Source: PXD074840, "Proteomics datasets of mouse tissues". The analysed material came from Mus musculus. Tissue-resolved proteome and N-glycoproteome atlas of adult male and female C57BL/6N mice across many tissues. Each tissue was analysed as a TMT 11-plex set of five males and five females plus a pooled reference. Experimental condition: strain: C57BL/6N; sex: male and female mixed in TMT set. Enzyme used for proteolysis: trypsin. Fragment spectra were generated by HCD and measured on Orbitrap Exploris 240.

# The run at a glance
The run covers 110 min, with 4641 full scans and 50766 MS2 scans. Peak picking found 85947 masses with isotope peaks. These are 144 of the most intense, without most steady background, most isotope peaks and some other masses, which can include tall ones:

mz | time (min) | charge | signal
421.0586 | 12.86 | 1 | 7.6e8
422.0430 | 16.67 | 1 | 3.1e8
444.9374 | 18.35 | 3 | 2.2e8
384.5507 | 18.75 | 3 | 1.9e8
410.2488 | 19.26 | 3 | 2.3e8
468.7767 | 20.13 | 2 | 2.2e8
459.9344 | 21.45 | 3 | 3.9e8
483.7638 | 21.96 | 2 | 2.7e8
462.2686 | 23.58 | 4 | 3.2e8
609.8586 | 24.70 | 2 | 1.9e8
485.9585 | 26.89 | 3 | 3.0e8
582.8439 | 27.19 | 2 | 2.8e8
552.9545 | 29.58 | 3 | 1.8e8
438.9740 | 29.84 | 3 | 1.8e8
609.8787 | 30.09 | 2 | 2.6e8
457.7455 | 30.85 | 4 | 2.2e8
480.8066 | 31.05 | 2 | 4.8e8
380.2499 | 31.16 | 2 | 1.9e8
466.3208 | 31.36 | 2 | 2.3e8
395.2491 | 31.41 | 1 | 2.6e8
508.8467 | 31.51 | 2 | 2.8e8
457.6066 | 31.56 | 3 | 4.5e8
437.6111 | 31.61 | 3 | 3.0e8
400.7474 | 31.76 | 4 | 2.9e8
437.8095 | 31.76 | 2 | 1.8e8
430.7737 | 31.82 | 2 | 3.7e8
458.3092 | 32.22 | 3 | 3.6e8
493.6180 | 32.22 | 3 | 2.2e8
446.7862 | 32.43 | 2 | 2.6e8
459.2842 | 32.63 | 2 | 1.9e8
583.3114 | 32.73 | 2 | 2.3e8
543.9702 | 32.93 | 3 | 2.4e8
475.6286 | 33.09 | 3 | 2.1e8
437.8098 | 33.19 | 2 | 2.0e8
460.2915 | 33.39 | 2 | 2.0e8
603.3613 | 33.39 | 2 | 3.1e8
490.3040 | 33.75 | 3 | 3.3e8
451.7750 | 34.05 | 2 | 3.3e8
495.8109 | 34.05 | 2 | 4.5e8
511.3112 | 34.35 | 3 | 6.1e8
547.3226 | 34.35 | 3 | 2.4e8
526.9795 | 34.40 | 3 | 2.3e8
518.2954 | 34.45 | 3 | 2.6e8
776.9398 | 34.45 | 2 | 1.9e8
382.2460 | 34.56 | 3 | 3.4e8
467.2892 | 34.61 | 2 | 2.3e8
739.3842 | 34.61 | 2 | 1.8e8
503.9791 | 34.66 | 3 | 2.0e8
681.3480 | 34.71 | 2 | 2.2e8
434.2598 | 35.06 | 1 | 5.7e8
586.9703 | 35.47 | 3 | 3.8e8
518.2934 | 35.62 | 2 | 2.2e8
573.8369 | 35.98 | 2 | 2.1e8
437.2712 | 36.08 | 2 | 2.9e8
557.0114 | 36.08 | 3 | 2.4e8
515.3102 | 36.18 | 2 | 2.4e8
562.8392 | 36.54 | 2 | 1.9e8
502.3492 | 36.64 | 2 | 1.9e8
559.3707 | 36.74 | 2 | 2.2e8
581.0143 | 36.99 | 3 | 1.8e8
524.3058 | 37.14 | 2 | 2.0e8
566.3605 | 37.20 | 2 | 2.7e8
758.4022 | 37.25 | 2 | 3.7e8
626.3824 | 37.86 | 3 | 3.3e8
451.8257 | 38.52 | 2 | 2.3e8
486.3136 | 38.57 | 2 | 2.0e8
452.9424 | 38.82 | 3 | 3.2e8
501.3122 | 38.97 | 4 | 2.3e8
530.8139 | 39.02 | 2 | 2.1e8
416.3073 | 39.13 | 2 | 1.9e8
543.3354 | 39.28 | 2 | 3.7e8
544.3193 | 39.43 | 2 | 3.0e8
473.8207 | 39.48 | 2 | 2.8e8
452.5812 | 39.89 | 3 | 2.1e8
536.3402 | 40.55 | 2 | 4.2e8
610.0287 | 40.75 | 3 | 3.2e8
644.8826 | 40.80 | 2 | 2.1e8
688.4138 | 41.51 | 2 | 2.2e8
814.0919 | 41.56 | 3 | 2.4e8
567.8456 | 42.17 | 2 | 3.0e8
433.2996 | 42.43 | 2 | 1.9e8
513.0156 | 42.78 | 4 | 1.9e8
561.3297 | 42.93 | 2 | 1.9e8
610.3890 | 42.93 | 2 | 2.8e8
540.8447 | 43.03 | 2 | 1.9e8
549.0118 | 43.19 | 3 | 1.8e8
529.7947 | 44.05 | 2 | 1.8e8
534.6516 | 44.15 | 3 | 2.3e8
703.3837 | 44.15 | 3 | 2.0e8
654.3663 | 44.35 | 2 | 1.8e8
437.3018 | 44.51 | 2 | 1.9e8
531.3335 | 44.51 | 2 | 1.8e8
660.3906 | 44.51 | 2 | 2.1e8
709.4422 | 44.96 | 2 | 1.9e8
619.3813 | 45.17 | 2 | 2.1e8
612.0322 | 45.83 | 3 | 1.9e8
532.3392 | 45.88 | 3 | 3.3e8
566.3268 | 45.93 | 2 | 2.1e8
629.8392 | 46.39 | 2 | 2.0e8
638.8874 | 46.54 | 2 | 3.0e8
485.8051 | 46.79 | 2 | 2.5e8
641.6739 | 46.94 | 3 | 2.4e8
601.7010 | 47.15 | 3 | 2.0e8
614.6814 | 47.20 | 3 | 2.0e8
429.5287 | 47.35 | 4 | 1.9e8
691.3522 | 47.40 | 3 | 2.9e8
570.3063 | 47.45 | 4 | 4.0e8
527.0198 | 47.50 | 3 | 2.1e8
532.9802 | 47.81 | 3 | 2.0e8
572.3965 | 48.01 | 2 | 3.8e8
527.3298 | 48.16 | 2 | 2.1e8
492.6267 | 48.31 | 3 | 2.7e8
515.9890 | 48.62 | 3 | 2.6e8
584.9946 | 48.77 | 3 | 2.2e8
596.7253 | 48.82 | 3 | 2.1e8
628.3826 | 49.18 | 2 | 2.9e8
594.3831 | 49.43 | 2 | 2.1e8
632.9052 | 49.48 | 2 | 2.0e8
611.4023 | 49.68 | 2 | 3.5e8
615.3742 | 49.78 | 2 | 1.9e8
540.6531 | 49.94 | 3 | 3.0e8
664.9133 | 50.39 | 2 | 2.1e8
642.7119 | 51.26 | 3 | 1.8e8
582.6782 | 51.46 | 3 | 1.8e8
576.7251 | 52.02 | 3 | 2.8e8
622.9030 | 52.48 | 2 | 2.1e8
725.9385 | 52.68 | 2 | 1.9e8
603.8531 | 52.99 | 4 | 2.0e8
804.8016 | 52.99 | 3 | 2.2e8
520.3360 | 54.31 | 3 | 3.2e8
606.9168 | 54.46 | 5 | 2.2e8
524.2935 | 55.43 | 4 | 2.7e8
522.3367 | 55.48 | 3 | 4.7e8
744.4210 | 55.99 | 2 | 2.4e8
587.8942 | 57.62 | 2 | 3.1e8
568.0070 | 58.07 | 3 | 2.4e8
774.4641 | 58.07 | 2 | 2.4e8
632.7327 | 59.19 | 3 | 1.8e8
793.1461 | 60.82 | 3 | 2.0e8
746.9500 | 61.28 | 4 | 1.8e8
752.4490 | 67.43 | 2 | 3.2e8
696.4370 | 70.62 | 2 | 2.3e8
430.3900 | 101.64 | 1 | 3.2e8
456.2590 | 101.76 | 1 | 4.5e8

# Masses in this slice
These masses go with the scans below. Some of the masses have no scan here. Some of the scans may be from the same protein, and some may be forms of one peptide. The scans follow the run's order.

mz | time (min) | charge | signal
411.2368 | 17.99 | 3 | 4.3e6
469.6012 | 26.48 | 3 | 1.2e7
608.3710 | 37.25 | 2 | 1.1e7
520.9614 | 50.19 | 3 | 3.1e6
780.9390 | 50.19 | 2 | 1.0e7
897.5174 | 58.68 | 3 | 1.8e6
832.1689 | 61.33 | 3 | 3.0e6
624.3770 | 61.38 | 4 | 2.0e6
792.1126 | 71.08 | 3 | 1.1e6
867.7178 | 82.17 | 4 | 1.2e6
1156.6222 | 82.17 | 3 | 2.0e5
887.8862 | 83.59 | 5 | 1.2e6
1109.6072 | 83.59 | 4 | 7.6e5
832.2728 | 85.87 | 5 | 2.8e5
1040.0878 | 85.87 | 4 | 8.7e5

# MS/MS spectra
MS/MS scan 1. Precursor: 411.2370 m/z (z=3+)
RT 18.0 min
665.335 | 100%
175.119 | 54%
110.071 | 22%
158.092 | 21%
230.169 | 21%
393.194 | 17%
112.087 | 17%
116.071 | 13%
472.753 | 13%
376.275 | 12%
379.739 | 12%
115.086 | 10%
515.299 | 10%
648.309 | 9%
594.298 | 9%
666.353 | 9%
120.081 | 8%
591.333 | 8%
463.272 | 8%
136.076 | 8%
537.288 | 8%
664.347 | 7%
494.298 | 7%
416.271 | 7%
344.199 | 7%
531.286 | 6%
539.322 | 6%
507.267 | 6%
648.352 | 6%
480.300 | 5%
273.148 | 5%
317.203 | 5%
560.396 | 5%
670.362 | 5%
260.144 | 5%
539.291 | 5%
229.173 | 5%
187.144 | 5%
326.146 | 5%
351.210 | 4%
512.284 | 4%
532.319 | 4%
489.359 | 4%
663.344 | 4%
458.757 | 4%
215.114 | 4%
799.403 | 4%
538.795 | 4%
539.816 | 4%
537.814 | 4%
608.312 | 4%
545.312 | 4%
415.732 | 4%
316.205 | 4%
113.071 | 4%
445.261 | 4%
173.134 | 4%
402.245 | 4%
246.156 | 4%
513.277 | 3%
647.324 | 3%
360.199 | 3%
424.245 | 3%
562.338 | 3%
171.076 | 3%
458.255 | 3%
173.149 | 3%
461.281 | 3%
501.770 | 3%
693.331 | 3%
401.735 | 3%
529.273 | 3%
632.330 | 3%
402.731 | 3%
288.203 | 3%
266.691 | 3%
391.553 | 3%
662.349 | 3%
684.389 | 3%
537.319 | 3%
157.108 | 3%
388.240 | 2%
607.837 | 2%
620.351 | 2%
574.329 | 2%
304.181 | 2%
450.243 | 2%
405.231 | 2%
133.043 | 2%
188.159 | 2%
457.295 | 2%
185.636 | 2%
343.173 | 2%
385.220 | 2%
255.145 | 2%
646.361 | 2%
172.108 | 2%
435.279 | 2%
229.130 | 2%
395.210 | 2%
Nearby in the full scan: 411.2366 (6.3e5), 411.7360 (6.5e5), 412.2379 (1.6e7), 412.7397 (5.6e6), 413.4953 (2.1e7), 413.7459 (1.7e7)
Best candidate: (tmt)-SVERENIR
Certainty: confident, 99%
Competing matches: n/a
Explained peaks:
112.087,R-NH3 immonium
157.108,y1-H2O
158.092,y1-NH3
175.119,y1
230.169,intact tag
288.203,y2
317.203,b1
344.199,y5^2
351.210,b4^2
385.220,y3-NH3
402.245,y3
405.231,parent-H2O^3
415.732,b5^2
416.271,b2
458.255,y7^2
472.753,b6^2
513.277,y4-H2O
531.286,y4
545.312,b3
670.362,y5-NH3
684.389,b4-NH3
799.403,y6-NH3

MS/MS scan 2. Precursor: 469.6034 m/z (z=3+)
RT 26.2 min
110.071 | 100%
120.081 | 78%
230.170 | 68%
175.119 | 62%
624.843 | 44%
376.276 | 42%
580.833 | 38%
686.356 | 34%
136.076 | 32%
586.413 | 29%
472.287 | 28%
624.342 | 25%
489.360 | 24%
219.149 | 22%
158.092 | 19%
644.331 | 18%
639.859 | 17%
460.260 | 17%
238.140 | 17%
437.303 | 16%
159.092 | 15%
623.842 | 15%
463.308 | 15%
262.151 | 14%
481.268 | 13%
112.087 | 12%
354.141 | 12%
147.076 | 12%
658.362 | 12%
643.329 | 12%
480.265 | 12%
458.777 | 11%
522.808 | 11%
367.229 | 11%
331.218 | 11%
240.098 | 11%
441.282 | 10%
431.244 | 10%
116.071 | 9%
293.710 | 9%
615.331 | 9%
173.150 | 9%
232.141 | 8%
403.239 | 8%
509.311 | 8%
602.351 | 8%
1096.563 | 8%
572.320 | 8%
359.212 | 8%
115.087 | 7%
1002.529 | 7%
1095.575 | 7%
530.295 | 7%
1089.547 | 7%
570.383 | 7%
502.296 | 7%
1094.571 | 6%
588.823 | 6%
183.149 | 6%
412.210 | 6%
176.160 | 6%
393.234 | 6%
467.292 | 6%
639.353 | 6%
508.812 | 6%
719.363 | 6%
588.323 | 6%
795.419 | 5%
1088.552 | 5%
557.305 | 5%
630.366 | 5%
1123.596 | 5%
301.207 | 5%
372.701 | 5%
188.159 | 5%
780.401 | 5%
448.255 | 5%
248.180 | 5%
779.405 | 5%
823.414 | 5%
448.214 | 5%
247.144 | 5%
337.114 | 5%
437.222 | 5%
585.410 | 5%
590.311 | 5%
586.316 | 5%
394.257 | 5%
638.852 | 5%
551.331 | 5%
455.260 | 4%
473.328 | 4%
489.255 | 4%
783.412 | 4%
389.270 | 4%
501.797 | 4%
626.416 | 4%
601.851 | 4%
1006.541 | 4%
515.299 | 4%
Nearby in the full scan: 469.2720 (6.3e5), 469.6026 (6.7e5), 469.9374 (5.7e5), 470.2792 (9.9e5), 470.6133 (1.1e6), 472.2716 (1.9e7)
Best candidate: FVNQLK(tmt)GESR
Certainty: confident, 99%
Competing matches: n/a
Explained peaks:
112.087,R-NH3 immonium
120.081,F immonium
158.092,y1-NH3
175.119,y1
219.149,a2
230.170,intact tag
247.144,b2
262.151,y2
403.239,y5^2
448.214,y4
455.260,internal VNQL
508.812,b7^2
515.299,y7-NH3^2
572.320,y8-NH3^2
580.833,y8^2
630.366,y9^2

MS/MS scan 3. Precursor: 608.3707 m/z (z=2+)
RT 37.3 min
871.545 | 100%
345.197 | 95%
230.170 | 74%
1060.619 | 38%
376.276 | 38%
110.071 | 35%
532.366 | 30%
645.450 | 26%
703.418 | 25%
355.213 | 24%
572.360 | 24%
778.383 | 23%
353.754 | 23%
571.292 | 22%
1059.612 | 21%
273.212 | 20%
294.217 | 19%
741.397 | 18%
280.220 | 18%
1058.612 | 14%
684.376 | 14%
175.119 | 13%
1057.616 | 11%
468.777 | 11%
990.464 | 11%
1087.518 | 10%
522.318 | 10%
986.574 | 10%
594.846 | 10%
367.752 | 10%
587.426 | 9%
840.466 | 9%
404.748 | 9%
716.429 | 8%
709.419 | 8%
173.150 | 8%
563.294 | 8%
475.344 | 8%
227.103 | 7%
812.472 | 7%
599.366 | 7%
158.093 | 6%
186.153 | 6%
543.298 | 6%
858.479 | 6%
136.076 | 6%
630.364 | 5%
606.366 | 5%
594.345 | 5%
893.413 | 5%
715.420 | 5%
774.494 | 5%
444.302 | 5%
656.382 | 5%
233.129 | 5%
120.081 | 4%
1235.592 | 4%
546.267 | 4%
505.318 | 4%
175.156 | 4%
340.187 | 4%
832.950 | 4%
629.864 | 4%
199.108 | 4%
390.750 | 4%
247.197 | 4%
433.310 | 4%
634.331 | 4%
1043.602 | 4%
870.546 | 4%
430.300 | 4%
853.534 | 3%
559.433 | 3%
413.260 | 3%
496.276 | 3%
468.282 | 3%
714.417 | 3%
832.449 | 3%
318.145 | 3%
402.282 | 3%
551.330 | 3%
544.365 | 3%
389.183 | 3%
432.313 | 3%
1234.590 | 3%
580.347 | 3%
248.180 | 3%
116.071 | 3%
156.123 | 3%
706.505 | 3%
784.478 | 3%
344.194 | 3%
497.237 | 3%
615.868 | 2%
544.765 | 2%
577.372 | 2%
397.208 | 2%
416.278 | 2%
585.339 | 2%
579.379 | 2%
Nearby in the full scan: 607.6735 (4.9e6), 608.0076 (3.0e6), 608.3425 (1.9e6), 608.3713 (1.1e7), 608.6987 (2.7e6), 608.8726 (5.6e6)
Best candidate: (tmt)-DPELGVK(tmt)
Certainty: confident, 99%
Competing matches: n/a
Explained peaks:
230.170,intact tag
340.187,internal PEL
345.197,b1
376.276,y1
397.208,internal PELG
475.344,y2
496.276,internal PELGV
532.366,y3
543.298,a3
571.292,b3
599.366,parent-H2O^2
645.450,y4
656.382,a4
684.376,b4
741.397,b5
774.494,y5
812.472,a6
840.466,b6
853.534,y6-H2O
871.545,y6
Likely interfering peptide: (tmt)-K(tmt)FPPDGSAPYGAR (3+, m/z 607.67): y1 175.119, y5 563.294, y6 634.331, y8 778.383, y9 893.413, y10 990.464, y11 1087.518, y12 1234.590

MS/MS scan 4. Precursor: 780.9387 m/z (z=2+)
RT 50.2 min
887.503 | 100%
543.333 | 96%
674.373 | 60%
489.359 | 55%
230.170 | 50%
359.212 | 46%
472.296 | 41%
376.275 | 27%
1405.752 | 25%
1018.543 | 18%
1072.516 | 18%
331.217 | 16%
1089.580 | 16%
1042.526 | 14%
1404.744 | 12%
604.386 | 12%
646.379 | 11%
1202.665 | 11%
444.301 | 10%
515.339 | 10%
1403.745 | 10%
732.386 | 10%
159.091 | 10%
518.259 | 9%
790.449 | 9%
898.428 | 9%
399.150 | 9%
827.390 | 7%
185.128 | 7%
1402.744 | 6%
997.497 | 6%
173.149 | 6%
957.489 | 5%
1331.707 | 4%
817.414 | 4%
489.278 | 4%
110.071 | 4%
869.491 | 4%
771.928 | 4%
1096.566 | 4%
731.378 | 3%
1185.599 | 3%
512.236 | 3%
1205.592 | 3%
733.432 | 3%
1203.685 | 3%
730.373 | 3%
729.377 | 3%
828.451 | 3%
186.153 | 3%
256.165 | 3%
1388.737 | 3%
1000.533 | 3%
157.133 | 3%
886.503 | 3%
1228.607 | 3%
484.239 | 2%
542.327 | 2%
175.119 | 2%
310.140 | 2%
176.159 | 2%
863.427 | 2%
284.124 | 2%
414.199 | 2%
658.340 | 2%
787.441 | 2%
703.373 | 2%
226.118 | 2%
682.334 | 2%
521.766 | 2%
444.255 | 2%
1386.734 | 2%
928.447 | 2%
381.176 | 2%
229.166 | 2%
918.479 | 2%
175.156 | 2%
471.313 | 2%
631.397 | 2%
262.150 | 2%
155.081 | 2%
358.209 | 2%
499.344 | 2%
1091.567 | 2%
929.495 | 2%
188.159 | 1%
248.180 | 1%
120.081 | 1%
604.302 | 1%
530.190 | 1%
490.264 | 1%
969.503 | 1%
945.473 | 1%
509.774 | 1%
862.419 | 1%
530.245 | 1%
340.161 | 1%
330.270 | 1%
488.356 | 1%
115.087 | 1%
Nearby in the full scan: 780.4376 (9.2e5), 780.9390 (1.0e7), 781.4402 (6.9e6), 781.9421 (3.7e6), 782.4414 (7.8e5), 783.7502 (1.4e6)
Best candidate: (tmt)-ELAMPGEDLK(tmt)
Certainty: confident, 99%
Competing matches: n/a
Explained peaks:
155.081,internal PG
157.133,internal LA-CO
185.128,internal LA
230.170,intact tag
284.124,internal PGE
331.217,a1
359.212,b1
376.275,y1
399.150,internal PGED
444.255,y6^2
444.301,a2
472.296,b2
489.359,y2
509.774,y7^2
512.236,internal PGEDL
515.339,a3
543.333,b3
604.386,y3
646.379,a4
674.373,b4
733.432,y4
771.928,parent-H2O^2
790.449,y5
828.451,b6
869.491,y6-H2O
887.503,y6
929.495,a7
957.489,b7
1000.533,y7-H2O
1018.543,y7
1072.516,b8
1089.580,y8
1185.599,b9
1202.665,y9

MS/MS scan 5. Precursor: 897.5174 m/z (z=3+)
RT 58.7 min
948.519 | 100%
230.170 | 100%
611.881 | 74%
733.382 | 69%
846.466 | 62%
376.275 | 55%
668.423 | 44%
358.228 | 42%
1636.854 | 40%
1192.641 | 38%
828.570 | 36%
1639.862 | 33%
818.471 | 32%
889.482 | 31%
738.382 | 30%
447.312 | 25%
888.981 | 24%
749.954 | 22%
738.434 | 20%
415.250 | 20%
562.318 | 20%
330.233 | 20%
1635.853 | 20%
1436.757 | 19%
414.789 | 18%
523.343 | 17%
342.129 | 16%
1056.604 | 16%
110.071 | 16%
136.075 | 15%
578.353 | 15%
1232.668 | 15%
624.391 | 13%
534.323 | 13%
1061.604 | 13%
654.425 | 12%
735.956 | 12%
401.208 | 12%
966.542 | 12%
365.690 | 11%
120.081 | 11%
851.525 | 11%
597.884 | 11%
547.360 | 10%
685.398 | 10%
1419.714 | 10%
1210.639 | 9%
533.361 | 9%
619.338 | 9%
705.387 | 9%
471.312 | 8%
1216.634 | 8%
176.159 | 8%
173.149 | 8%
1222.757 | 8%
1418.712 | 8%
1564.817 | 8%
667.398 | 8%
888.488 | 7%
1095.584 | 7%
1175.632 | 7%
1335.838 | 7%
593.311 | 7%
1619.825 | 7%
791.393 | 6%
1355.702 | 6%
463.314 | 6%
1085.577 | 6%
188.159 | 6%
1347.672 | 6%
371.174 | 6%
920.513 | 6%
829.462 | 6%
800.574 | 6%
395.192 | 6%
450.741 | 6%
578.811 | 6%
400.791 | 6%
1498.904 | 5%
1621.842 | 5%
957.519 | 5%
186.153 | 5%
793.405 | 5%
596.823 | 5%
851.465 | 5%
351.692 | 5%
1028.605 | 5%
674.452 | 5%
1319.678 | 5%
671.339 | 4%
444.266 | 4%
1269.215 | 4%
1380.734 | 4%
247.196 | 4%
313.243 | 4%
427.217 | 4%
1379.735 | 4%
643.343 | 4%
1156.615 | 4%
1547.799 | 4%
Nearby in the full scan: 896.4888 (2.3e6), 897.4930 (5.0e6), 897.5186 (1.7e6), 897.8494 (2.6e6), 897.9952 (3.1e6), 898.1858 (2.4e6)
Best candidate: (tmt)-QLK(tmt)PPAELYPEDINTFK(tmt)
Certainty: confident, 99%
Competing matches: n/a
Explained peaks:
120.081,F immonium
136.075,Y immonium
230.170,intact tag
330.233,a1
342.129,internal PED
358.228,b1
376.275,y1
395.192,internal PPAE
414.789,b3^2
463.314,b4^2
471.312,b2
523.343,y2
547.360,b6^2
596.823,y8^2
611.881,b7^2
624.391,y3
668.423,b8^2
671.339,internal PPAELY
738.434,y4
749.954,b9^2
800.574,a3
828.570,b3
851.525,y5
920.513,b12^2
966.542,y6
1095.584,y7
1192.641,y8
1222.757,b7
1335.838,b8
1355.702,y9
1498.904,b9

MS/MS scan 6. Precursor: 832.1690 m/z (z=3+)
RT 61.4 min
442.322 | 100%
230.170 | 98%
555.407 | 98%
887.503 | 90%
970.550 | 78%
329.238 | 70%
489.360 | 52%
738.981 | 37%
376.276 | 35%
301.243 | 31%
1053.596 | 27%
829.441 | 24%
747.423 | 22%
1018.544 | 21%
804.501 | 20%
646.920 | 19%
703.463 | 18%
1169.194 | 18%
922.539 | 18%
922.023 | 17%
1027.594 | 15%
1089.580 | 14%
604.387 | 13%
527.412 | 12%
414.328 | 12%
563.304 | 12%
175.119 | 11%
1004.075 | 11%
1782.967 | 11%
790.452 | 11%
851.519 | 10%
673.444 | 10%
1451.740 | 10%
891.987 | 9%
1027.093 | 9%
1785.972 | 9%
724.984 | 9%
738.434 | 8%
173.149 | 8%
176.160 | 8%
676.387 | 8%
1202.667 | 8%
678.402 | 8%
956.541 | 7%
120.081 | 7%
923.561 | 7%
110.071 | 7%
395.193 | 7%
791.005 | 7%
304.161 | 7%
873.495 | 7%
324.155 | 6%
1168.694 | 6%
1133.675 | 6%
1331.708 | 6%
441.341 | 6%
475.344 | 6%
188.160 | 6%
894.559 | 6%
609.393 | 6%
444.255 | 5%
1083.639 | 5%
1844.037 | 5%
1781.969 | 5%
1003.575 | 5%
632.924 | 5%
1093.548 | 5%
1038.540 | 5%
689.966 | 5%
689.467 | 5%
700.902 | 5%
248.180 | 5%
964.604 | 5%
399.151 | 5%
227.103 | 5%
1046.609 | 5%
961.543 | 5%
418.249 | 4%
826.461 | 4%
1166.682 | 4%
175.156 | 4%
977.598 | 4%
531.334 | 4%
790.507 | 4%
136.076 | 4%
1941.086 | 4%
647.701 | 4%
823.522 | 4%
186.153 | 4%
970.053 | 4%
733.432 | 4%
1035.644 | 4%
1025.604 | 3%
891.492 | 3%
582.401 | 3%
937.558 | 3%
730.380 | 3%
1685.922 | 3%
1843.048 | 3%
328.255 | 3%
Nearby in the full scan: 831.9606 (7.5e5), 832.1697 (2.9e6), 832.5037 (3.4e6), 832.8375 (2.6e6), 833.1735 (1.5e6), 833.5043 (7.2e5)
Relative to scan 4, the neutral mass is about 933.62 Da heavier. Recurring here: scan 4's y3, y4, y5, y6, y6^2, y7, y8 and y9.
Best candidate: (tmt)-VILPPGK(tmt)ELAMPGEDLK(tmt)
Certainty: confident, 99%
Competing matches: n/a
Explained peaks:
230.170,intact tag
301.243,a1
329.238,b1
376.276,y1
399.151,internal PGED
414.328,a2
442.322,b2
444.255,y6^2
489.360,y2
527.412,a3
555.407,b3
582.401,b7^2
604.387,y3
609.393,internal PPGK(tmt)
646.920,b8^2
703.463,b9^2
733.432,y4
738.434,internal PPGK(tmt)E
738.981,b10^2
790.452,y5
804.501,b11^2
851.519,internal PPGK(tmt)EL
873.495,y12^2
887.503,y6
922.023,y13^2
961.543,y14-H2O^2
970.550,y14^2
1003.575,b15^2
1004.075,b15^2 isotope
1018.544,y7
1027.093,y15^2
1027.594,y15^2 isotope
1083.639,y16^2
1089.580,y8
1202.667,y9
1331.708,y10
1843.048,y13
1844.037,y13 isotope

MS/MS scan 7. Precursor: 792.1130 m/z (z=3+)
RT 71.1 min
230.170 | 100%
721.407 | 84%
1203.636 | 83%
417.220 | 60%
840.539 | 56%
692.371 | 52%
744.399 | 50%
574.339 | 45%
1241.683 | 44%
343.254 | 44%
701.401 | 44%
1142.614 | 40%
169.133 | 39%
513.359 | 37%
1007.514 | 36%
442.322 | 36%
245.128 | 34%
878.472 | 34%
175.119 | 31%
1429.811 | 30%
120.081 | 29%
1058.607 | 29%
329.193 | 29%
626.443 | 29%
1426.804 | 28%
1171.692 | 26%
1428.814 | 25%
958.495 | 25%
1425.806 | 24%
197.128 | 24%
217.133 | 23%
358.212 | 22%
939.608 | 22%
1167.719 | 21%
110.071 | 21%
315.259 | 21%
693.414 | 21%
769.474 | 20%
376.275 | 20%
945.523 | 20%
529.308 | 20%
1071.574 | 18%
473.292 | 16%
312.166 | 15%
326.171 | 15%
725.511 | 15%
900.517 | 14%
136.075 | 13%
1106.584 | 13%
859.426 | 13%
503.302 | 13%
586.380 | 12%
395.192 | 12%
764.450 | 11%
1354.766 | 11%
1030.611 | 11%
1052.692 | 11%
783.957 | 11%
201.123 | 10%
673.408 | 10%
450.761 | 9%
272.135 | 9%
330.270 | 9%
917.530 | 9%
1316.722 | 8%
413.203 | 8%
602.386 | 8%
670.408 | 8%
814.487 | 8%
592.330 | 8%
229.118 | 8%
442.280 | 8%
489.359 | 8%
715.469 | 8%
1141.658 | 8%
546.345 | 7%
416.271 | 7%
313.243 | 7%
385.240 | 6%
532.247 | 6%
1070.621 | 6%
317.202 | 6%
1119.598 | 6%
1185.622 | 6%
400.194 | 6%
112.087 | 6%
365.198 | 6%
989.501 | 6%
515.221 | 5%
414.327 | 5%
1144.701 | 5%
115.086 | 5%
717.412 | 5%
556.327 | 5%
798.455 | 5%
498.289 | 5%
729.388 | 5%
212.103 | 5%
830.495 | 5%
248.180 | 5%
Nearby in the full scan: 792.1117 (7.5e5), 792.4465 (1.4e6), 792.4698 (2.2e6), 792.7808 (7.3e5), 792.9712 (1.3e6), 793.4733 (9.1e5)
Best candidate: DLDK(tmt)PFLLPVESVYSIPGR
Certainty: confident, 98%
Competing matches: n/a
Explained peaks:
112.087,R-NH3 immonium
120.081,F immonium
136.075,Y immonium
175.119,y1
201.123,a2
229.118,b2
230.170,intact tag
312.166,y3-NH3
326.171,internal PVE
329.193,y3
358.212,internal PFL
413.203,internal PVES
442.280,y4
529.308,y5
586.380,internal LDK(tmt)
602.386,internal K(tmt)PF
673.408,a4
692.371,y6
701.401,b4
715.469,internal K(tmt)PFL
717.412,internal DK(tmt)PF
798.455,b5
878.472,y8
917.530,a6
945.523,b6
989.501,y9-H2O
1007.514,y9
1030.611,a7
1058.607,b7
1106.584,y10
1171.692,b8
1185.622,y11-H2O
1203.636,y11
1316.722,y12
1429.811,y13

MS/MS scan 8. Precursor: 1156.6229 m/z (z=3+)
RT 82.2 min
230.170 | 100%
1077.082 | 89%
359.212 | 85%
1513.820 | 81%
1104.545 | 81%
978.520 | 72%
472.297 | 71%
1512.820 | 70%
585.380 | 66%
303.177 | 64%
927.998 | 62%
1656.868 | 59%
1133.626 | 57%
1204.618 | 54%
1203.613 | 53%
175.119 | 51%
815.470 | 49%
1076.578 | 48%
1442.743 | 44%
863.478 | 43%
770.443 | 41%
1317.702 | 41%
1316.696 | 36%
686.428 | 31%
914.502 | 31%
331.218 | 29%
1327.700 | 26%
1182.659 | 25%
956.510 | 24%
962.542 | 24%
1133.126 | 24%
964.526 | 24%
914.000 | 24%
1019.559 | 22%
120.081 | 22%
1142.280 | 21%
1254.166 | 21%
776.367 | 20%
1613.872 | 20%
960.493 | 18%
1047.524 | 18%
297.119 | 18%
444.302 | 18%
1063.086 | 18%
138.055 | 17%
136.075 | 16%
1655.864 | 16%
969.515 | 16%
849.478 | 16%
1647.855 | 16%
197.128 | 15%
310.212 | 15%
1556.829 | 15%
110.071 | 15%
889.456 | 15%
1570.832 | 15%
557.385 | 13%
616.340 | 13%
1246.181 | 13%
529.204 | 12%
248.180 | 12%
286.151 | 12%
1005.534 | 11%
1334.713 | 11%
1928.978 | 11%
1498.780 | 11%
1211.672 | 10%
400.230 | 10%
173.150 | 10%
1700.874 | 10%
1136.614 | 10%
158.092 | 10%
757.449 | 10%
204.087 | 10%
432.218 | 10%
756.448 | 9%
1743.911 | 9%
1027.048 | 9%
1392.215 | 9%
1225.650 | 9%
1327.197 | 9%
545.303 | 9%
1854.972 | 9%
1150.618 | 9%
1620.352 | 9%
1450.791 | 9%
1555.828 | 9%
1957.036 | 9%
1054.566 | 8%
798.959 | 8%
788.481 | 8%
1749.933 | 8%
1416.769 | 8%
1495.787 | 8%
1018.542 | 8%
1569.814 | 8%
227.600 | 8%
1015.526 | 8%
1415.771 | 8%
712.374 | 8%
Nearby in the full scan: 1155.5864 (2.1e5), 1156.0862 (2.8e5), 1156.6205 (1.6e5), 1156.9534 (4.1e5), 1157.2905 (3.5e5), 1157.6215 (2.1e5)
Best candidate: (tmt)-ELLTEFGYK(tmt)GEETPVIVGSALC(cam)ALEQR
Certainty: confident, 99%
Competing matches: n/a
Explained peaks:
120.081,F immonium
136.075,Y immonium
158.092,y1-NH3
175.119,y1
197.128,internal PV
230.170,intact tag
286.151,y2-NH3
303.177,y2
310.212,internal PVI
331.218,a1
359.212,b1
432.218,y3
444.302,a2
472.297,b2
545.303,y4
557.385,a3
585.380,b3
616.340,y5
686.428,b4
770.443,b9^2
776.367,y6
798.959,b10^2
815.470,b5
863.478,b11^2
889.456,y7
927.998,b12^2
960.493,y8
962.542,b6
969.515,b13-H2O^2
978.520,b13^2
1018.542,b14-NH3^2
1019.559,b7
1027.048,b14^2
1047.524,y9
1076.578,b15^2
1077.082,b15^2 isotope
1104.545,y10
1133.126,b16^2
1133.626,b16^2 isotope
1150.618,parent-H2O^3
1182.659,b17^2
1203.613,y11
1204.618,y11 isotope
1246.181,b19-NH3^2
1316.696,y12
1317.702,y12 isotope
1327.197,y22^2
1327.700,y22^2 isotope
1415.771,y13
1416.769,y13 isotope
1495.787,y14-NH3
1498.780,y25^2
1512.820,y14
1513.820,y14 isotope
1613.872,y15
1854.972,b12
1928.978,y18

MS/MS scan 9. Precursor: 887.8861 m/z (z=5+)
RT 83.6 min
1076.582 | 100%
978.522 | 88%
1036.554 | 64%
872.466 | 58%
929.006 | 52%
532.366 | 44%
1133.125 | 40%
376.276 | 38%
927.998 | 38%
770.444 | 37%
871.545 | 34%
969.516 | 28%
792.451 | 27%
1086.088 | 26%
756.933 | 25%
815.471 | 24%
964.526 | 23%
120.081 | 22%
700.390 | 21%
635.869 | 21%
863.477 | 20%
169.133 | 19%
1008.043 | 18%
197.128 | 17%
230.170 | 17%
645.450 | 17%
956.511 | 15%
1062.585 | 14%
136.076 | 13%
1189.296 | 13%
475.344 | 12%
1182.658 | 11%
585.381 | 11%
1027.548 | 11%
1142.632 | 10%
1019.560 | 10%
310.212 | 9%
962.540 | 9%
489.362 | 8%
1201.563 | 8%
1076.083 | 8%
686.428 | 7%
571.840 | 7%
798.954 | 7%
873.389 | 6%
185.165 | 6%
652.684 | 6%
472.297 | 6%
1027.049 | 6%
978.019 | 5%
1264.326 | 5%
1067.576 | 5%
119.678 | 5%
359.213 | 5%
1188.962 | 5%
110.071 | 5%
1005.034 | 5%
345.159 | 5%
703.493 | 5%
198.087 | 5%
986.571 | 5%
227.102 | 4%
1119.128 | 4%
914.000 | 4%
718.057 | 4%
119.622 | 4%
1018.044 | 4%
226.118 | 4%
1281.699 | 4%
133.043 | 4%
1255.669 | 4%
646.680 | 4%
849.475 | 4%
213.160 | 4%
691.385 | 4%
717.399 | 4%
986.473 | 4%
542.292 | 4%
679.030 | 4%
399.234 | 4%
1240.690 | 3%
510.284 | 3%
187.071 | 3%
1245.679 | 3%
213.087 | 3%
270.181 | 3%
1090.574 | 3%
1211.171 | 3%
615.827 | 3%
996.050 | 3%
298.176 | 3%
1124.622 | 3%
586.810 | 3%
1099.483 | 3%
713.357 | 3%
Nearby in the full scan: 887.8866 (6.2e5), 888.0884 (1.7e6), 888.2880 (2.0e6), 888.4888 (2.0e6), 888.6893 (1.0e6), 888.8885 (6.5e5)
Compared with scan 8, the neutral mass is about 967.55 Da heavier. The peaks in common include scan 8's b10^2, b11^2, b12^2, b13^2, b14^2, b15^2, b16^2 and b17^2.
Best candidate: (tmt)-ELLTEFGYK(tmt)GEETPVIVGSALC(cam)ALEQRDPELGVK(tmt)
Certainty: confident, 99%
Competing matches: n/a
Explained peaks:
120.081,F immonium
133.043,C(cam) immonium
136.076,Y immonium
169.133,internal PV-CO
185.165,internal VI-CO
187.071,internal GE
197.128,internal PV
213.087,internal DP
213.160,internal VI
227.102,internal PE
230.170,intact tag
270.181,internal IVG
298.176,internal TPV
310.212,internal PVI
345.159,internal ALC(cam)
359.213,b1
376.276,y1
472.297,b2
475.344,y2
532.366,y3
571.840,y8^2
585.381,b3
635.869,y9^2
645.450,y4
686.428,b4
700.390,y10^2
756.933,y11^2
770.444,b9^2
792.451,y12^2
798.954,b10^2
815.471,b5
863.477,b11^2
871.545,y6
872.466,y13^2
927.998,b12^2
929.006,y14^2
962.540,b6
964.526,y15^2
969.516,b13-H2O^2
978.522,b13^2
986.571,y7
1008.043,y16^2
1018.044,b14-H2O^2
1019.560,b7
1027.049,b14^2
1027.548,y17-H2O^2
1036.554,y17^2
1067.576,b15-H2O^2
1076.582,b15^2
1086.088,y18^2
1133.125,b16^2
1142.632,y19^2
1182.658,b17^2
1188.962,b28^3
1189.296,b28^3 isotope
1211.171,b18^2
1240.690,y21^2
1245.679,b19-H2O^2
1264.326,b30^3
1281.699,b20-NH3^2

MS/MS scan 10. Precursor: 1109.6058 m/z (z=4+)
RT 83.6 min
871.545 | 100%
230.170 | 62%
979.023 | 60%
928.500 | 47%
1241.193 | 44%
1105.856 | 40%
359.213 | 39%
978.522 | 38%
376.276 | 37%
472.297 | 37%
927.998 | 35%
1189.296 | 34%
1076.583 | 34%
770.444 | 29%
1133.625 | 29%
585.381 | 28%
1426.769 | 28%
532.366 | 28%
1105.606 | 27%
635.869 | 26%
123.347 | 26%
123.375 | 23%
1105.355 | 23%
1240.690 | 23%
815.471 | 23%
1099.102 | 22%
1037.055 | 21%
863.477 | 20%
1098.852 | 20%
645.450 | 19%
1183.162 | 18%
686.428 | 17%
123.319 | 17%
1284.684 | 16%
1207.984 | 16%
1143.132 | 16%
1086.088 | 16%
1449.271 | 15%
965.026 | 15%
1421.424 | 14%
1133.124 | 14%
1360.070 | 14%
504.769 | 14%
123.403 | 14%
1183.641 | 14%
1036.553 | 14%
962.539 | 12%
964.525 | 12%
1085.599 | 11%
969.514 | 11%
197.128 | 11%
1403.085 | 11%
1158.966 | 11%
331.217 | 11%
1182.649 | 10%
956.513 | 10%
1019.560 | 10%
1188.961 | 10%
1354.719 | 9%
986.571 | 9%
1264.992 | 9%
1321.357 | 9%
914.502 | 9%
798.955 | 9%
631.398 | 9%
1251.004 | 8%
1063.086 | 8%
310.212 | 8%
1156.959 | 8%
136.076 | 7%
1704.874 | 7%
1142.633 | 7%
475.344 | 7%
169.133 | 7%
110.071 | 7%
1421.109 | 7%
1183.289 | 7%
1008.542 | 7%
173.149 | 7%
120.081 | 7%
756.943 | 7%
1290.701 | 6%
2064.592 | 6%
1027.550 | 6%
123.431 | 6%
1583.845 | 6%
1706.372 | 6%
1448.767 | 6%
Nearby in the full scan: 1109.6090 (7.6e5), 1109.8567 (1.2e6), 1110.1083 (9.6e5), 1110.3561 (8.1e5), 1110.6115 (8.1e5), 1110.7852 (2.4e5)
Same neutral mass as scan 9, at another charge and at about the same time. The peaks in common include scan 9's y6, y7, y9^2, y15^2, y17^2, y18^2, y19^2 and y21^2.
Best candidate: (tmt)-ELLTEFGYK(tmt)GEETPVIVGSALC(cam)ALEQRDPELGVK(tmt)
Certainty: confident, 99%
Competing matches: n/a
Explained peaks:
120.081,F immonium
136.076,Y immonium
169.133,internal PV-CO
197.128,internal PV
230.170,intact tag
310.212,internal PVI
331.217,a1
359.213,b1
376.276,y1
472.297,b2
475.344,y2
532.366,y3
585.381,b3
635.869,y9^2
645.450,y4
686.428,b4
770.444,b9^2
798.955,b10^2
815.471,b5
863.477,b11^2
871.545,y6
927.998,b12^2
928.500,b12^2 isotope
962.539,b6
964.525,y15^2
965.026,y15^2 isotope
969.514,b13-H2O^2
978.522,b13^2
979.023,b13^2 isotope
986.571,y7
1019.560,b7
1027.550,y17-H2O^2
1036.553,y17^2
1037.055,y17^2 isotope
1076.583,b15^2
1086.088,y18^2
1105.355,parent-NH3^4
1105.606,parent-NH3^4 isotope
1105.856,parent-NH3^4 2nd isotope
1133.124,b16^2
1133.625,y19-H2O^2
1142.633,y19^2
1143.132,y19^2 isotope
1182.649,b17^2
1183.162,y20-H2O^2
1183.641,y20-NH3^2
1188.961,b28^3
1189.296,b28^3 isotope
1240.690,y21^2
1241.193,y21^2 isotope
1426.769,b22^2
1448.767,y25^2
1449.271,y25^2 isotope

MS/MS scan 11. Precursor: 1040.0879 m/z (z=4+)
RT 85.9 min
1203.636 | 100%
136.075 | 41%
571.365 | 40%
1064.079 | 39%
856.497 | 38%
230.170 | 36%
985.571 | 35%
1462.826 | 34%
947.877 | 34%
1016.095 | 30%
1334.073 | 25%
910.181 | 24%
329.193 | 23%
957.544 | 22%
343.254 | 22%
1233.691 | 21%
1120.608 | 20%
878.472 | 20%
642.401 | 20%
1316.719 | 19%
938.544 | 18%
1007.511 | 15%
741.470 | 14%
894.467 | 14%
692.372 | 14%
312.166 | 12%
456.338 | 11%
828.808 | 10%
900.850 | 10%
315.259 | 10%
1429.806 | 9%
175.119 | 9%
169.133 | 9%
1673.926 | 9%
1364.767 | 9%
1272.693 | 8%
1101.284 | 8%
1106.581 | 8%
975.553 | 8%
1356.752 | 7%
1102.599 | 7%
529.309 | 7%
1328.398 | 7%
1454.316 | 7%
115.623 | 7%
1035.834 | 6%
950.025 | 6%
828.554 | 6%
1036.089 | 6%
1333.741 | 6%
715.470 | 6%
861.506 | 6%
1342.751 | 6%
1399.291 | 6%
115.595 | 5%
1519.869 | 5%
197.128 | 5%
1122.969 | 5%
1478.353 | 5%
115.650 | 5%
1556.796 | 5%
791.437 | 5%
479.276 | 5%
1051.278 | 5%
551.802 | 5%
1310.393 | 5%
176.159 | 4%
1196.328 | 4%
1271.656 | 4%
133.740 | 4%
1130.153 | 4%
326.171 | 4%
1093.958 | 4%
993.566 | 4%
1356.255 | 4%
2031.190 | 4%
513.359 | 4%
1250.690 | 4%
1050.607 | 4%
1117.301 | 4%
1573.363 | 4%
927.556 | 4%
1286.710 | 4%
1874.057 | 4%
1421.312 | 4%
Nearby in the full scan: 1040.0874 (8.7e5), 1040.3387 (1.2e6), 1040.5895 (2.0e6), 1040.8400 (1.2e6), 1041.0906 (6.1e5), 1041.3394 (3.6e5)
Against scan 7, this peptide measures about 1783.01 Da heavier. Recurring here: scan 7's y3, y5, y6, y8, y9, y10, y11 and y12.
Best candidate: (tmt)-LLDAVDTYIPVPTRDLDK(tmt)PFLLPVESVYSIPGR
Certainty: confident, 99%
Competing matches: n/a
Explained peaks:
136.075,Y immonium
169.133,internal PV-CO
175.119,y1
197.128,internal PV
230.170,intact tag
312.166,y3-NH3
315.259,a1
326.171,internal PVE
329.193,y3
343.254,b1
456.338,b2
529.309,y5
571.365,b3
642.401,b4
692.372,y6
715.470,internal K(tmt)PFL
741.470,b5
791.437,y7
828.808,b18^3
856.497,b6
878.472,y8
910.181,b20^3
947.877,b21^3
950.025,b15^2
957.544,b7
975.553,y24^3
985.571,b22^3
1007.511,y9
1016.095,y16^2
1035.834,parent-NH3^4
1036.089,parent-NH3^4 isotope
1064.079,b17^2
1093.958,b25^3
1101.284,y27^3
1102.599,b8-H2O
1106.581,y10
1120.608,b8
1122.969,b26^3
1130.153,y18^2
1196.328,y30^3
1203.636,y11
1233.691,b9
1316.719,y12
1328.398,b32^3
1356.255,b20-NH3^2
1356.752,b20-NH3^2 isotope
1364.767,b20^2
1421.312,b21^2
1429.806,b11
1454.316,y24-NH3^2
1462.826,y24^2
1673.926,y15
2031.190,y16

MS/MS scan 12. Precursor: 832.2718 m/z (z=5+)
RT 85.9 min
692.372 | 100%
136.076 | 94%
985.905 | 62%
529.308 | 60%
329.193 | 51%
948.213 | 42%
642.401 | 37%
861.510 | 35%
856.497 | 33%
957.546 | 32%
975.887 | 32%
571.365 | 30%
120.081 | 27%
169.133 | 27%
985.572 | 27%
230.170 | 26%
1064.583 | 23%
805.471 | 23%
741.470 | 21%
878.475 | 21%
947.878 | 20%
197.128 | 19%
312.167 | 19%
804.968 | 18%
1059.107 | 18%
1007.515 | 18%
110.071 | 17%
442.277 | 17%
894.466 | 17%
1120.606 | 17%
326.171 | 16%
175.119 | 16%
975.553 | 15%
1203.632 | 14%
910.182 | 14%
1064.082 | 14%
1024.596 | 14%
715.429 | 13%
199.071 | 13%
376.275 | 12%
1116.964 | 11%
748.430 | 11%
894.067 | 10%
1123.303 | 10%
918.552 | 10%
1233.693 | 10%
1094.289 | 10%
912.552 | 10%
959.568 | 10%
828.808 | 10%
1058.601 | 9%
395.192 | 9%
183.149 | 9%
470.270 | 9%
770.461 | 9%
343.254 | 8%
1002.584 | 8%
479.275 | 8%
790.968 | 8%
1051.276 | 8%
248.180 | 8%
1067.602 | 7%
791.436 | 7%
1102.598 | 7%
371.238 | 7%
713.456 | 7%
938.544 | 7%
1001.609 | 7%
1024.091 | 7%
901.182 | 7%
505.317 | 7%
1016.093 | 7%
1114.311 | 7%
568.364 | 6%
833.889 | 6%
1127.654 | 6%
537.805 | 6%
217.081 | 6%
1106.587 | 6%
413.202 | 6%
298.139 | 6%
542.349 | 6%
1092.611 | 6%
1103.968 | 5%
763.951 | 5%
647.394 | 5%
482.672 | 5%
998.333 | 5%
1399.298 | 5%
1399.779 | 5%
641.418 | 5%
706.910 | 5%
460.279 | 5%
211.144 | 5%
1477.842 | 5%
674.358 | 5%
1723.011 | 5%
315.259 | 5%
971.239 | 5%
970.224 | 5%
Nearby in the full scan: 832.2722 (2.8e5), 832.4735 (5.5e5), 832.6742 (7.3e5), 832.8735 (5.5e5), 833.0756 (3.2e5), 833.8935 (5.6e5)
Same neutral mass as scan 11, at another charge and at about the same time. Recurring here: scan 11's y6, y7, y8, y9, y10, y11, y16^2 and y24^3.
Best candidate: (tmt)-LLDAVDTYIPVPTRDLDK(tmt)PFLLPVESVYSIPGR
Certainty: confident, 99%
Competing matches: n/a
Explained peaks:
120.081,F immonium
136.076,Y immonium
169.133,internal PV-CO
175.119,y1
183.149,internal IP-CO
197.128,internal PV
199.071,internal DT-H2O
211.144,internal IP
217.081,internal DT
230.170,intact tag
312.167,y3-NH3
315.259,a1
326.171,internal PVE
329.193,y3
343.254,b1
413.202,internal PVES
442.277,y4
529.308,y5
571.365,b3
642.401,b4
674.358,y6-H2O
692.372,y6
741.470,b5
791.436,y7
828.808,b18^3
856.497,b6
878.475,y8
910.182,b20^3
947.878,b21^3
948.213,b21^3 isotope
957.546,b7
975.553,y24^3
975.887,y24^3 isotope
985.572,b22^3
985.905,b22^3 isotope
1007.515,y9
1016.093,y16^2
1064.082,b17^2
1064.583,b17^2 isotope
1067.602,y26^3
1092.611,a8
1102.598,b8-H2O
1106.587,y10
1120.606,b8
1203.632,y11
1233.693,b9
1477.842,b22^2

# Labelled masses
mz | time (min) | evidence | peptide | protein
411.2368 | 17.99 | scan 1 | (tmt)-SVERENIR | Fam136a
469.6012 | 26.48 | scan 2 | FVNQLK(tmt)GESR | Immt
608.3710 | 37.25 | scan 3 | (tmt)-DPELGVK(tmt) | Tufm
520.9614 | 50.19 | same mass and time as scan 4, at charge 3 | (tmt)-ELAMPGEDLK(tmt) | Tufm
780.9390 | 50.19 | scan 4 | (tmt)-ELAMPGEDLK(tmt) | Tufm
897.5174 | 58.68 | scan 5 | (tmt)-QLK(tmt)PPAELYPEDINTFK(tmt) | Immt
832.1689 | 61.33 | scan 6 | (tmt)-VILPPGK(tmt)ELAMPGEDLK(tmt) | Tufm
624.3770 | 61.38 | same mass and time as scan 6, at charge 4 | (tmt)-VILPPGK(tmt)ELAMPGEDLK(tmt) | Tufm
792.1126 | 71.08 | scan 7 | DLDK(tmt)PFLLPVESVYSIPGR | Tufm
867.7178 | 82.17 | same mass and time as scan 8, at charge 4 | (tmt)-ELLTEFGYK(tmt)GEETPVIVGSALC(cam)ALEQR | Tufm
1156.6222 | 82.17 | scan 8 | (tmt)-ELLTEFGYK(tmt)GEETPVIVGSALC(cam)ALEQR | Tufm
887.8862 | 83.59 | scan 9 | (tmt)-ELLTEFGYK(tmt)GEETPVIVGSALC(cam)ALEQRDPELGVK(tmt) | Tufm
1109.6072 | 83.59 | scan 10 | (tmt)-ELLTEFGYK(tmt)GEETPVIVGSALC(cam)ALEQRDPELGVK(tmt) | Tufm
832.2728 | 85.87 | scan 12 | (tmt)-LLDAVDTYIPVPTRDLDK(tmt)PFLLPVESVYSIPGR | Tufm
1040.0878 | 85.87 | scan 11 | (tmt)-LLDAVDTYIPVPTRDLDK(tmt)PFLLPVESVYSIPGR | Tufm

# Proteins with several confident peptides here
- Scans 2 and 5: 2 peptides of MICOS complex subunit Mic60 (Immt, Q8CAQ8). These scans cover residues 672-688 and 708-717 of its 757 residues.
- Scans 3, 4, 6, 7, 8, 9, 10, 11 and 12: 7 peptides of Elongation factor Tu, mitochondrial (Tufm, Q8BFR5). These scans cover residues 201-234, 239-271 and 389-405 of its 452 residues.